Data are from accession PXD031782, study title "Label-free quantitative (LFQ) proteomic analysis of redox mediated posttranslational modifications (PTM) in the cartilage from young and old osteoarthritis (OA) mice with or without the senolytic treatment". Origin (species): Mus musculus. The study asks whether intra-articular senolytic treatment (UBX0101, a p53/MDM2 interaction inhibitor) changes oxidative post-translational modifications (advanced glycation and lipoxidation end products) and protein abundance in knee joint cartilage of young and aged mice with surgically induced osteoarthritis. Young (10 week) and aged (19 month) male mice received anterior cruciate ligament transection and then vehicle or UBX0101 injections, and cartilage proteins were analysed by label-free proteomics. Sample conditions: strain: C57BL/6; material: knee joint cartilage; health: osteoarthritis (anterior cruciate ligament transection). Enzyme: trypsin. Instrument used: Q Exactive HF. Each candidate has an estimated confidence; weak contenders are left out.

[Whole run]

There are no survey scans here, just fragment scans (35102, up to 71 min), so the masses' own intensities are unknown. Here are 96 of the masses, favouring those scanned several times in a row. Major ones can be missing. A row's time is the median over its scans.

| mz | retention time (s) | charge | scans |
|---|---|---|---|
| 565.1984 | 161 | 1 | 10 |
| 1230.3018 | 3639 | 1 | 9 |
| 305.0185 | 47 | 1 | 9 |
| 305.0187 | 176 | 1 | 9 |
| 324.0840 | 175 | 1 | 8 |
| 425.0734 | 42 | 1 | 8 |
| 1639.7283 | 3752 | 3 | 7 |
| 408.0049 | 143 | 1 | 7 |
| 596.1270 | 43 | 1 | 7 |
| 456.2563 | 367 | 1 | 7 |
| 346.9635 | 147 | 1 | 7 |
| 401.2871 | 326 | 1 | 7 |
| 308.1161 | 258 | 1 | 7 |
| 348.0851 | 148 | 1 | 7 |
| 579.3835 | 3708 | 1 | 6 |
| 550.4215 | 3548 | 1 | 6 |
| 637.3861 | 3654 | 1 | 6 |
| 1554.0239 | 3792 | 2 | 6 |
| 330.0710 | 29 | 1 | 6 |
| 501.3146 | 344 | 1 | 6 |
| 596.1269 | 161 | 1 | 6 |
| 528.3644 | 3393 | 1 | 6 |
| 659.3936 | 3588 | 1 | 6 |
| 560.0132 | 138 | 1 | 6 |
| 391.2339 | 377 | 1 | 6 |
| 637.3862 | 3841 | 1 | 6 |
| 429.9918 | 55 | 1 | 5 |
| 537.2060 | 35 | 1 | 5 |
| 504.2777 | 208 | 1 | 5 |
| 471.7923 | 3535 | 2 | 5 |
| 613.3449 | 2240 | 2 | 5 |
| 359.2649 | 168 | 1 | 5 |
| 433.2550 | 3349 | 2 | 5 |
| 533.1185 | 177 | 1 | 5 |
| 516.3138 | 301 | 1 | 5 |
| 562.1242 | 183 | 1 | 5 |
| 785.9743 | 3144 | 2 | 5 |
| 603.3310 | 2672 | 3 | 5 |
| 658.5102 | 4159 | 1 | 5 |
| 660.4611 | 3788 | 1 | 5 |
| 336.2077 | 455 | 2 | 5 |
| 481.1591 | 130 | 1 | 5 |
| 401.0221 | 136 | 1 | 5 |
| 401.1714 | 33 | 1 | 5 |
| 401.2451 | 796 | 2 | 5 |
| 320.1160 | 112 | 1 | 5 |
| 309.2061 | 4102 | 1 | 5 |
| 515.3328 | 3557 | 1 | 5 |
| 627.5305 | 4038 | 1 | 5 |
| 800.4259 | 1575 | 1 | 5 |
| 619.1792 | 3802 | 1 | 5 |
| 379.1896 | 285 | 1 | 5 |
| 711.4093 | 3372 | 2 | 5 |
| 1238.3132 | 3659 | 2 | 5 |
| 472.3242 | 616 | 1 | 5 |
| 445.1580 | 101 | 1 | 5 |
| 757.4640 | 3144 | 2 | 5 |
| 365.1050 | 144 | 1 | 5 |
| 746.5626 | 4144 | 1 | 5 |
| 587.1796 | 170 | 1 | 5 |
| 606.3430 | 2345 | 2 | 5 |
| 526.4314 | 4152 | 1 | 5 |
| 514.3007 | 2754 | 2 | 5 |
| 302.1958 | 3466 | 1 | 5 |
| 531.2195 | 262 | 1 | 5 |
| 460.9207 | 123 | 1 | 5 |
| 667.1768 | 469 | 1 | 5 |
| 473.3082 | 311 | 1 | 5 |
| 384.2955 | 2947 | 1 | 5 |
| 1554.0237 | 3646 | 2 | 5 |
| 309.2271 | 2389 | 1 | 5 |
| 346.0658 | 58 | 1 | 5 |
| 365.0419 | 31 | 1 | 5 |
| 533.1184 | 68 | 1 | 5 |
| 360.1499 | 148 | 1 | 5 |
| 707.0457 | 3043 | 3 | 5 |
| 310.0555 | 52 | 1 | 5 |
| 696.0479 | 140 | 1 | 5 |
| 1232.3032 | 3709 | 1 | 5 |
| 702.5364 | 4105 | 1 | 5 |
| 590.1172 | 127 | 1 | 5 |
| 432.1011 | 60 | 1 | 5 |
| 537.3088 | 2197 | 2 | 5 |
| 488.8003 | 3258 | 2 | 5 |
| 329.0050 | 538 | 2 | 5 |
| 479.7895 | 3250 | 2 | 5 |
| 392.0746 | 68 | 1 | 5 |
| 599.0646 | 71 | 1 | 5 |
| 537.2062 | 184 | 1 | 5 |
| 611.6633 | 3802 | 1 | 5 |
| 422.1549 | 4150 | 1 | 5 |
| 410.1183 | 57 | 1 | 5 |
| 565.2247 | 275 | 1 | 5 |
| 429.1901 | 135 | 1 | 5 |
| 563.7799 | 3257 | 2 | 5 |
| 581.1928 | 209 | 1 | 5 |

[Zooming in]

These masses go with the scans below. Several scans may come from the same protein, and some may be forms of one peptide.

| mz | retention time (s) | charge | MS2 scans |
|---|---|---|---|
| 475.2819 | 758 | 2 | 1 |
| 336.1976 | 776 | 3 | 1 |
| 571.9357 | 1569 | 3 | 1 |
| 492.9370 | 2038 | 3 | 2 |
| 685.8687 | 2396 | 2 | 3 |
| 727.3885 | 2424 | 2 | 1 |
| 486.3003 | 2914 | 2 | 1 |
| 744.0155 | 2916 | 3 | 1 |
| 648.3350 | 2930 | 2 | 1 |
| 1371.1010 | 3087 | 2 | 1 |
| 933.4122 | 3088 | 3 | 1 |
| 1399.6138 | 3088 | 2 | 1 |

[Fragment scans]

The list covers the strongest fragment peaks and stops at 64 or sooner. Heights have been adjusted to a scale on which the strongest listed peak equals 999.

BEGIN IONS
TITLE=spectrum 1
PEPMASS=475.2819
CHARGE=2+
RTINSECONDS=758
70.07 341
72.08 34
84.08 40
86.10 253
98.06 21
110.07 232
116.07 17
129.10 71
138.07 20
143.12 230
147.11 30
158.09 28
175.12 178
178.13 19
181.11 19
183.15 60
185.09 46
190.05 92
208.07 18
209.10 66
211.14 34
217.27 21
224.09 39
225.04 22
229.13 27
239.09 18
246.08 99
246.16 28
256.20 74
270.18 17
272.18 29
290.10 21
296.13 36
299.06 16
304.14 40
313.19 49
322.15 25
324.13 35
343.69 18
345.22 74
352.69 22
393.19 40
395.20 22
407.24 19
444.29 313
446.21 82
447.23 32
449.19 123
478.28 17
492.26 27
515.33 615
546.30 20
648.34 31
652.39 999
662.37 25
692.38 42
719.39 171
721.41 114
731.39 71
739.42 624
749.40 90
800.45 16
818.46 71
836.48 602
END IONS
Sequence: IPSHAVVAR (firm, 99%)
Marked peaks:
- 70.07: Imm-P
- 72.08: Imm-V
- 86.10: Imm-L/I
- 110.07: Imm-H
- 158.09: y1-NH3
- 175.12: y1
- 181.11: HA-CO internal
- 183.15: a2
- 185.09: PS internal
- 209.10: HA internal
- 211.14: b2
- 229.13: y2-NH3
- 246.16: y2
- 270.18: a3
- 296.13: SHA internal
- 304.14: PSH-H2O internal
- 322.15: PSH internal
- 345.22: y3
- 393.19: PSHA internal
- 395.20: SHAV internal
- 407.24: HAVV internal
- 444.29: y4
- 492.26: PSHAV internal
- 515.33: y5
- 652.39: y6
- 721.41: y7-H2O
- 739.42: y7
- 818.46: y8-H2O
- 836.48: y8

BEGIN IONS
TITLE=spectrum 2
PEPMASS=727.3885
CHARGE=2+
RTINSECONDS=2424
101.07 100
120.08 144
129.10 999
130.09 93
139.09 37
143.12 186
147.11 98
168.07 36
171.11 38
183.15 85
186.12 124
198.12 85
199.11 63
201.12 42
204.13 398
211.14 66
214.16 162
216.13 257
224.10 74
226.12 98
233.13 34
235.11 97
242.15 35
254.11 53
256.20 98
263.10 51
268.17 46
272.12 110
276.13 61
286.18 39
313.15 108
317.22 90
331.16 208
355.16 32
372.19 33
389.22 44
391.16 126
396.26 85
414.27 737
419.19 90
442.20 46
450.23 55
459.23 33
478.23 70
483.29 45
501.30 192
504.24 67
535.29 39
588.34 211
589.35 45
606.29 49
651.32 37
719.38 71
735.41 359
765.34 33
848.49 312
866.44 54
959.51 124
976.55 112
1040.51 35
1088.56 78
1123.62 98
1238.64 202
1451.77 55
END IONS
Sequence: SKDFQLFSSPLGK (firm, 99%)
Marked peaks:
- 101.07: Imm-Q
- 120.08: Imm-F
- 129.10: y1-H2O
- 130.09: y1-NH3
- 143.12: LG-CO internal
- 147.11: y1
- 171.11: LG internal
- 183.15: PL-CO internal
- 186.12: y2-H2O
- 198.12: b2-H2O
- 199.11: b2-NH3
- 204.13: y2
- 211.14: PL internal
- 214.16: QL-CO internal
- 216.13: b2
- 235.11: FS internal
- 242.15: QL internal
- 254.11: SSP-H2O internal
- 263.10: DF internal
- 268.17: PLG internal
- 272.12: SSP internal
- 276.13: FQ internal
- 313.15: b3-H2O
- 317.22: y3
- 331.16: b3
- 389.22: FQL internal
- 396.26: y4-H2O
- 414.27: y4
- 419.19: FSSP internal
- 450.23: a4
- 478.23: b4
- 483.29: y5-H2O
- 501.30: y5
- 504.24: DFQL internal
- 588.34: y6
- 606.29: b5
- 719.38: b6
- 735.41: y7
- 848.49: y8
- 866.44: b7
- 959.51: y9-NH3
- 976.55: y9
- 1040.51: b9
- 1123.62: y10
- 1238.64: y11

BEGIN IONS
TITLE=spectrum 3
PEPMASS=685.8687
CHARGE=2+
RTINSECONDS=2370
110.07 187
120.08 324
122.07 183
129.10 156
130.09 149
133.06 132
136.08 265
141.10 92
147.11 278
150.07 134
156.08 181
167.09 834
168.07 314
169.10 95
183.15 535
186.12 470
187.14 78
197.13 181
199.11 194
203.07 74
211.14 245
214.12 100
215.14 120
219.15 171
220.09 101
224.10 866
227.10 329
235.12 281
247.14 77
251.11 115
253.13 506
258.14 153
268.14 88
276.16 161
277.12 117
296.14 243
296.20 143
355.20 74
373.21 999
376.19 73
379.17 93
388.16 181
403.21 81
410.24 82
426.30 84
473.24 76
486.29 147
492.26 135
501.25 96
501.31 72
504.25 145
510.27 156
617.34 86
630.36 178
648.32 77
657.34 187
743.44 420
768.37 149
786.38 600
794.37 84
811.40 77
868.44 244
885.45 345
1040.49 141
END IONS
Sequence: (cam)-HTTIFEVLPEK (tentative, 55%); or H(cam)TTIFEVLPEK (speculative, 10%)
These differ only in where the modification sits.
Marked peaks, assuming the first:
- 110.07: Imm-H
- 120.08: Imm-F
- 129.10: y1-H2O
- 130.09: y1-NH3
- 147.11: y1
- 167.09: a1
- 258.14: y2-H2O
- 268.14: a2
- 276.16: y2
- 296.14: b2
- 355.20: y3-H2O
- 373.21: y3
- 376.19: FEV internal
- 379.17: b3-H2O
- 486.29: y4
- 492.26: b4-H2O
- 510.27: b4
- 657.34: b5
- 768.37: b6-H2O
- 786.38: b6
- 885.45: b7

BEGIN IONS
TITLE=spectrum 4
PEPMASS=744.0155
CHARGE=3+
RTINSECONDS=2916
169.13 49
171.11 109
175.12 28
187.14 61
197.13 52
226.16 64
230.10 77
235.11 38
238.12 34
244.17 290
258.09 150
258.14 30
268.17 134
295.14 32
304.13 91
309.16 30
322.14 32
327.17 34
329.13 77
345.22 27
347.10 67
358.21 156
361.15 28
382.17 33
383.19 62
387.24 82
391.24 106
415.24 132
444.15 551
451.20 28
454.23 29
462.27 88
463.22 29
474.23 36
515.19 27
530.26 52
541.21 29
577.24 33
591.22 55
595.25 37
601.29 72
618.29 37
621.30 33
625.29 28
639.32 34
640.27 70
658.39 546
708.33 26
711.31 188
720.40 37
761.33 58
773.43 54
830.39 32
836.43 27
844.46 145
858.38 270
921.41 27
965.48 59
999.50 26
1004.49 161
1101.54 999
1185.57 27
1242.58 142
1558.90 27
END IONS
Sequence: AVSSFFSGSC(cam)VPC(cam)ADPVAFPK (firm, 99%)
Marked peaks:
- 169.13: VP-CO internal
- 171.11: b2
- 197.13: VP internal
- 226.16: y2-H2O
- 230.10: PC(cam)-CO internal
- 235.11: SF internal
- 244.17: y2
- 258.09: PC(cam) internal
- 258.14: b3
- 268.17: PVA internal
- 295.14: FF internal
- 304.13: SSF-H2O internal
- 322.14: SSF internal
- 327.17: b4-H2O
- 329.13: PC(cam)A internal
- 347.10: C(cam)AD internal
- 383.19: ADPV internal
- 391.24: y3
- 415.24: PVAF internal
- 444.15: PC(cam)AD internal
- 462.27: y4
- 474.23: b5-H2O
- 621.30: b6-H2O
- 639.32: b6
- 640.27: PC(cam)ADPV internal
- 658.39: y6
- 708.33: b7-H2O
- 773.43: y7
- 844.46: y8
- 1004.49: y9
- 1101.54: y10

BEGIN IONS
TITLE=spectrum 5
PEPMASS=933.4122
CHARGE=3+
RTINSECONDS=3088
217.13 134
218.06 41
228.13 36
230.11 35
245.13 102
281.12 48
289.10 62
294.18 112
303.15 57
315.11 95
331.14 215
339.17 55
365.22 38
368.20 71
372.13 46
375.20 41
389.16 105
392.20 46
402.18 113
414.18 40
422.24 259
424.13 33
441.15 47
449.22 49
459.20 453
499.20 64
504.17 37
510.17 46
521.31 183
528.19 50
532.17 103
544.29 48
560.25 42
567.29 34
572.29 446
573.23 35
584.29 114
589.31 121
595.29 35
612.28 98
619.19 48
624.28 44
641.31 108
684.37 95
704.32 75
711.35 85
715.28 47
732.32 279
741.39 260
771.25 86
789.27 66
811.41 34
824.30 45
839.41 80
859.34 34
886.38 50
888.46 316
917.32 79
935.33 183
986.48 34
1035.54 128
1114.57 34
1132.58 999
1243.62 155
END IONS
Sequence: (cam)-LC(cam)QLC(cam)PGC(cam)GC(cam)SSTQPFFGYVGAFK (good, 90%)
Marked peaks:
- 217.13: PF-CO internal
- 218.06: GC(cam) internal
- 228.13: VGA internal
- 230.11: TQ internal
- 245.13: PF internal
- 289.10: C(cam)Q internal
- 294.18: y2
- 303.15: a2
- 315.11: C(cam)PG internal
- 331.14: b2
- 365.22: y3
- 372.13: PGC(cam)G internal
- 375.20: VGAF internal
- 392.20: PFF internal
- 402.18: C(cam)QL internal
- 422.24: y4
- 449.22: PFFG internal
- 459.20: b3
- 521.31: y5
- 532.17: PGC(cam)GC(cam) internal
- 544.29: a4
- 572.29: b4
- 612.28: PFFGY internal
- 619.19: PGC(cam)GC(cam)S internal
- 684.37: y6
- 704.32: a5
- 711.35: PFFGYV internal
- 715.28: b5-NH3
- 732.32: b5
- 741.39: y7
- 886.38: b7
- 888.46: y8
- 1035.54: y9
- 1132.58: y10
- 1243.62: y11-NH3

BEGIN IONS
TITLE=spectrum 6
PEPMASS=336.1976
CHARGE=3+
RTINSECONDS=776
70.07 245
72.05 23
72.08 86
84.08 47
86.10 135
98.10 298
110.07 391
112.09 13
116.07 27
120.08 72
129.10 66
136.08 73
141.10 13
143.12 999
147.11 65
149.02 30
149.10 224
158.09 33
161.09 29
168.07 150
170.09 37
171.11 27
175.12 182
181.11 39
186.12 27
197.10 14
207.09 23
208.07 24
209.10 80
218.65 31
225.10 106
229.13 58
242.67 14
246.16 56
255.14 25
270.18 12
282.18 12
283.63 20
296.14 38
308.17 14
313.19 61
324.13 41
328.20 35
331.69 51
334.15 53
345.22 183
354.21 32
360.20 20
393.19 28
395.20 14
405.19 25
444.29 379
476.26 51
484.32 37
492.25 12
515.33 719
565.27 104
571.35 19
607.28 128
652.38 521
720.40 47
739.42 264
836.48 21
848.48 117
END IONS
Compared with scan 1, the neutral mass is about 57.02 Da heavier. The peaks in common include scan 1's y1, y2, y3, y4, y5, y6, y7 and y8.
Sequence: (cam)-IPSHAVVAR (good, 85%)
Marked peaks:
- 70.07: Imm-P
- 72.08: Imm-V
- 86.10: Imm-L/I
- 110.07: Imm-H
- 112.09: Imm-R-NH3
- 143.12: a1
- 158.09: y1-NH3
- 171.11: b1
- 175.12: y1
- 181.11: HA-CO internal
- 197.10: SH-CO internal
- 207.09: SH-H2O internal
- 209.10: HA internal
- 225.10: SH internal
- 229.13: y2-NH3
- 246.16: y2
- 270.18: AVV internal
- 296.14: SHA internal
- 308.17: HAV internal
- 328.20: y3-NH3
- 331.69: b6^2
- 345.22: y3
- 393.19: PSHA internal
- 395.20: SHAV internal
- 444.29: y4
- 492.25: b4
- 515.33: y5
- 652.38: y6
- 739.42: y7
- 836.48: y8

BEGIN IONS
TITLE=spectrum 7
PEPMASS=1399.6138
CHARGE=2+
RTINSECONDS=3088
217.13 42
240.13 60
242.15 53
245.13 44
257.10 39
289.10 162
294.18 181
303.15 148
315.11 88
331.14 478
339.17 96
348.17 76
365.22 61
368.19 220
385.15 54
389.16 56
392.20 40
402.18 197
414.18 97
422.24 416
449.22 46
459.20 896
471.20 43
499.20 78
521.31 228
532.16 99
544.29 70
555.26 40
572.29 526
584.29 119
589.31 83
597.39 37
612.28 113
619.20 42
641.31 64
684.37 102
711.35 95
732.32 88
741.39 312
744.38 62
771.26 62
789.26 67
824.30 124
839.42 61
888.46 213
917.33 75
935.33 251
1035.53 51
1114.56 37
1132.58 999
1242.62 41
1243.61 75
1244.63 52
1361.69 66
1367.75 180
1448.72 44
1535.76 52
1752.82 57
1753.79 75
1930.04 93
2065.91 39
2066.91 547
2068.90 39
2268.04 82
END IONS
The same neutral mass as scan 5, at another charge and at about the same time. Recurring here: that scan's y3, y4, y5, y6, y7, y8, y9 and y10.
Sequence: (cam)-LC(cam)QLC(cam)PGC(cam)GC(cam)SSTQPFFGYVGAFK (good, 90%)
Marked peaks:
- 217.13: PF-CO internal
- 242.15: QL internal
- 245.13: PF internal
- 289.10: C(cam)Q internal
- 294.18: y2
- 303.15: a2
- 315.11: C(cam)PG internal
- 331.14: b2
- 365.22: y3
- 392.20: PFF internal
- 402.18: C(cam)QL internal
- 422.24: y4
- 449.22: PFFG internal
- 459.20: b3
- 521.31: y5
- 532.16: PGC(cam)GC(cam) internal
- 544.29: a4
- 555.26: b4-NH3
- 572.29: b4
- 612.28: PFFGY internal
- 684.37: y6
- 711.35: PFFGYV internal
- 732.32: b5
- 741.39: y7
- 888.46: y8
- 1035.53: y9
- 1132.58: y10
- 1243.61: y11-NH3
- 1361.69: y12
- 1448.72: y13
- 1535.76: y14
- 2066.91: y19

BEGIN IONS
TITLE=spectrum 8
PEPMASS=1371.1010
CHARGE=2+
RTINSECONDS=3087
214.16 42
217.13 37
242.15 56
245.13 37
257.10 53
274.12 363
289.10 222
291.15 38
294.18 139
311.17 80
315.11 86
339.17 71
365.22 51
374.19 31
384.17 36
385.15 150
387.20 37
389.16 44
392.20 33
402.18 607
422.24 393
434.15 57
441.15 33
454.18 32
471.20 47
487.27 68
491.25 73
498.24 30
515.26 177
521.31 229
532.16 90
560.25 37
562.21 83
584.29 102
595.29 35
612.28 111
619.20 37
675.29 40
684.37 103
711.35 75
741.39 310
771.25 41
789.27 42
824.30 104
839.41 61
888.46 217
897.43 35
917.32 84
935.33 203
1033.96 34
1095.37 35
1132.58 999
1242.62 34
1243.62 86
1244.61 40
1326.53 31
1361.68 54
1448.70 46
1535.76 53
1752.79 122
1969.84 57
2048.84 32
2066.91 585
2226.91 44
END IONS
Relative to scan 7, this peptide measures about 57.03 Da lighter. Recurring here: that scan's y5, y6, y7, y8, y10, y12, y14 and y19. Moved by the same mass: that scan's b2 to 274.12, b3 to 402.18, b4 to 515.26, b5 to 675.29.
Sequence: LC(cam)QLC(cam)PGC(cam)GC(cam)SSTQPFFGYVGAFK (firm, 99%)
Marked peaks:
- 214.16: QL-CO internal
- 217.13: PF-CO internal
- 242.15: QL internal
- 245.13: PF internal
- 274.12: b2
- 289.10: C(cam)Q internal
- 294.18: y2
- 315.11: C(cam)PG internal
- 365.22: y3
- 374.19: a3
- 384.17: b3-H2O
- 385.15: b3-NH3
- 392.20: PFF internal
- 402.18: b3
- 422.24: y4
- 487.27: a4
- 498.24: b4-NH3
- 515.26: b4
- 521.31: y5
- 532.16: PGC(cam)GC(cam) internal
- 562.21: C(cam)QLC(cam) internal
- 612.28: PFFGY internal
- 619.20: PGC(cam)GC(cam)S internal
- 675.29: b5
- 684.37: y6
- 711.35: PFFGYV internal
- 741.39: y7
- 888.46: y8
- 1033.96: y19^2
- 1132.58: y10
- 1243.62: y11-NH3
- 1361.68: y12
- 1535.76: y14
- 1752.79: y16
- 2066.91: y19

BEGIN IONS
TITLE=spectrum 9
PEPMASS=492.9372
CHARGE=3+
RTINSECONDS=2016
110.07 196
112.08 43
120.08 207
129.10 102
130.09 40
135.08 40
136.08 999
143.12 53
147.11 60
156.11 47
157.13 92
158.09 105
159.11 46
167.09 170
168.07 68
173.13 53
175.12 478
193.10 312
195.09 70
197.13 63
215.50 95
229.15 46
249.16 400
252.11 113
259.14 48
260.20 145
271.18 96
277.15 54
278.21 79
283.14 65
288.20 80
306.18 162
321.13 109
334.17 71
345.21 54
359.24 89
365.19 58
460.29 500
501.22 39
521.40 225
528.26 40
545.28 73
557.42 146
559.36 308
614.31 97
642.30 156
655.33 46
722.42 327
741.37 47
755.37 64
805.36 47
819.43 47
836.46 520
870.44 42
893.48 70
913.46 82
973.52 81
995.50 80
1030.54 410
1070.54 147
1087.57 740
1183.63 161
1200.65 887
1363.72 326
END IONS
Sequence: (cam)-LYLGHNYVTAIR (tentative, 50%); or LYLGH(cam)NYVTAIR (speculative, 20%)
These differ only in where the modification sits.
Marked peaks, assuming the first:
- 110.07: Imm-H
- 136.08: Imm-Y
- 143.12: a1
- 158.09: y1-NH3
- 167.09: GH-CO internal
- 175.12: y1
- 195.09: GH internal
- 249.16: YL-CO internal
- 252.11: HN internal
- 271.18: y2-NH3
- 277.15: YL internal
- 288.20: y2
- 306.18: a2
- 334.17: b2
- 359.24: y3
- 460.29: y4
- 559.36: y5
- 722.42: y6
- 819.43: y7-NH3
- 836.46: y7
- 973.52: y8
- 1030.54: y9

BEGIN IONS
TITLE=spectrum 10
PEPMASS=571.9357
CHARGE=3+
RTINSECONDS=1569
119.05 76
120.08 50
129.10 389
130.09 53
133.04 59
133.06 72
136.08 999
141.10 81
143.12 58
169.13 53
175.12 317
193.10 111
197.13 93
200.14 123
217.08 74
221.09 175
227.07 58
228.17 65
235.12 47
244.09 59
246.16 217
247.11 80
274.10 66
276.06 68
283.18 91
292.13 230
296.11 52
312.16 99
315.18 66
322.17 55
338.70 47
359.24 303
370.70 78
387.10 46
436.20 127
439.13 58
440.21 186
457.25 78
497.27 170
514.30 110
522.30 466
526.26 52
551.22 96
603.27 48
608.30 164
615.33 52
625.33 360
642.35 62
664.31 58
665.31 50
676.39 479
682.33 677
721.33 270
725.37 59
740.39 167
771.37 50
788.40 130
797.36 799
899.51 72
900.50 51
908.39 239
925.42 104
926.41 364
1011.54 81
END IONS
Sequence: (cam)-KPVDQYEDC(cam)YLAR (speculative, 20%); or KPVD(cam)QYEDC(cam)YLAR (speculative, 10%)
These differ only in where the modification sits.
Marked peaks, assuming the first:
- 133.04: Imm-C(cam)
- 136.08: Imm-Y
- 169.13: PV-CO internal
- 175.12: y1
- 197.13: PV internal
- 244.09: DQ internal
- 246.16: y2
- 276.06: DC(cam) internal
- 283.18: b2
- 292.13: QY internal
- 312.16: PVD internal
- 359.24: y3
- 439.13: DC(cam)Y internal
- 440.21: PVDQ internal
- 497.27: b4
- 522.30: y4
- 608.30: b5-NH3
- 625.33: b5
- 665.31: y5-NH3
- 682.33: y5
- 771.37: b6-NH3
- 788.40: b6
- 797.36: y6
- 908.39: y7-H2O
- 926.41: y7

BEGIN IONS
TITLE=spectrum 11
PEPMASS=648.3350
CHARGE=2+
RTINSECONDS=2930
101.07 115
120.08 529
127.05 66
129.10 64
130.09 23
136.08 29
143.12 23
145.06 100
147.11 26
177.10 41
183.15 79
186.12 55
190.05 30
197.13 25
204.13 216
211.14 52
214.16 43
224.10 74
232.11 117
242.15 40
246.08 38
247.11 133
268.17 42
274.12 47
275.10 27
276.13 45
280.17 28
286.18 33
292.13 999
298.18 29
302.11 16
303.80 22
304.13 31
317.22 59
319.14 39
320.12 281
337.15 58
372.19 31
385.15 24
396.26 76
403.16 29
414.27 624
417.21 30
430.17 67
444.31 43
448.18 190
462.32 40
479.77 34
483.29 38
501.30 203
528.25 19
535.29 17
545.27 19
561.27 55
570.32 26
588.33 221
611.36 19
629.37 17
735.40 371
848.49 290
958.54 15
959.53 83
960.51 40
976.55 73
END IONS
Compared with scan 2, the neutral mass is about 158.11 Da lighter. Shared peaks include that scan's y2, y3, y4, y5, y6, y7, y8 and y9. Moved by the same mass: scan 2's b4 to 320.12 (b2 here), b5 to 448.18 (b3 here).
Sequence: (cam)-DFQLFSSPLGK (fair, 65%); or D(cam)FQLFSSPLGK (speculative, 5%)
These differ only in where the modification sits.
Marked peaks, assuming the first:
- 101.07: Imm-Q
- 120.08: Imm-F
- 129.10: y1-H2O
- 130.09: y1-NH3
- 145.06: a1
- 147.11: y1
- 183.15: PL-CO internal
- 186.12: y2-H2O
- 204.13: y2
- 211.14: PL internal
- 242.15: y5-H2O^2
- 268.17: PLG internal
- 276.13: FQ internal
- 280.17: SPL-H2O internal
- 292.13: a2
- 298.18: SPL internal
- 302.11: b2-H2O
- 317.22: y3
- 320.12: b2
- 396.26: y4-H2O
- 414.27: y4
- 430.17: b3-H2O
- 448.18: b3
- 479.77: y9-H2O^2
- 483.29: y5-H2O
- 501.30: y5
- 588.33: y6
- 735.40: y7
- 848.49: y8
- 958.54: y9-H2O
- 976.55: y9

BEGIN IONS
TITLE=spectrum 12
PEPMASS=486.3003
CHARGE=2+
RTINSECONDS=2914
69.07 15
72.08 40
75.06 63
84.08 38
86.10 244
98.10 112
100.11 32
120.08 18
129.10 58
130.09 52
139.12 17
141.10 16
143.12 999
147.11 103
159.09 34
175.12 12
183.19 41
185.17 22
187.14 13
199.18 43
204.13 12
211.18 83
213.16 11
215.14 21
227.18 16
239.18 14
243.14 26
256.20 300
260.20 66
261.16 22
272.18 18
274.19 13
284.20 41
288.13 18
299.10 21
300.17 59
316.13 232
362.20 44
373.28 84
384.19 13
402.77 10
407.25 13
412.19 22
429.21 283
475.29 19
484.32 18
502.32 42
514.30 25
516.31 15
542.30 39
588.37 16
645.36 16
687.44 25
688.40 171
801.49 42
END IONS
Sequence: (cam)-LIWEILK (fair, 70%); or (cam)-IIWELIK (speculative, 20%)
The sequence fits with Ile and with Leu.
Marked peaks, assuming the first:
- 84.08: Imm-K-NH3
- 86.10: Imm-L/I
- 129.10: y1-H2O
- 130.09: y1-NH3
- 143.12: a1
- 147.11: y1
- 159.09: Imm-W
- 199.18: IL-CO internal
- 215.14: EI-CO internal
- 227.18: IL internal
- 243.14: EI internal
- 256.20: a2
- 260.20: y2
- 272.18: IW-CO internal
- 284.20: b2
- 288.13: WE-CO internal
- 300.17: IW internal
- 316.13: WE internal
- 373.28: y3
- 429.21: IWE internal
- 484.32: y4-H2O
- 502.32: y4
- 542.30: IWEI internal
- 688.40: y5
- 801.49: y6

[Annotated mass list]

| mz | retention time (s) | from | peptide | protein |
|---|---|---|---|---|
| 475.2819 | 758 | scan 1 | IPSHAVVAR | Tf |
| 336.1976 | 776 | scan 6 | (cam)-IPSHAVVAR | Tf |
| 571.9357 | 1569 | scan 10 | (cam)-KPVDQYEDC(cam)YLAR (only a guess) | Tf, if the peptide is right |
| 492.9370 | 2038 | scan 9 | (cam)-LYLGHNYVTAIR (uncertain) | Tf, if the peptide is right |
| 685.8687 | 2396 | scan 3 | (cam)-HTTIFEVLPEK (uncertain) | Tf, if the peptide is right |
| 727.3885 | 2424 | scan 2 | SKDFQLFSSPLGK | Tf |
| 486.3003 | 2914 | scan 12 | (cam)-LIWEILK (I or L uncertain) | Tf (or a close relative) |
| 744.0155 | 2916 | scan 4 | AVSSFFSGSC(cam)VPC(cam)ADPVAFPK | Tf |
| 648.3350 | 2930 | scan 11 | (cam)-DFQLFSSPLGK (uncertain) | Tf, if the peptide is right |
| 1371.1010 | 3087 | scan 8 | LC(cam)QLC(cam)PGC(cam)GC(cam)SSTQPFFGYVGAFK | Tf |
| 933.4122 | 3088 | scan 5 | (cam)-LC(cam)QLC(cam)PGC(cam)GC(cam)SSTQPFFGYVGAFK | Tf |
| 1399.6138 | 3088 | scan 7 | (cam)-LC(cam)QLC(cam)PGC(cam)GC(cam)SSTQPFFGYVGAFK | Tf |

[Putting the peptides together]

- Scans 1, 2, 4, 5, 6, 7, 8 and 12: 5 peptides of Serotransferrin (Tf, Q921I1). These scans cover residues 168-212, 265-273, 281-287 and 298-310 of its 697 residues. 1 of the peptides could also come from a close relative. Scans 3, 9, 10 and 11 may belong here too.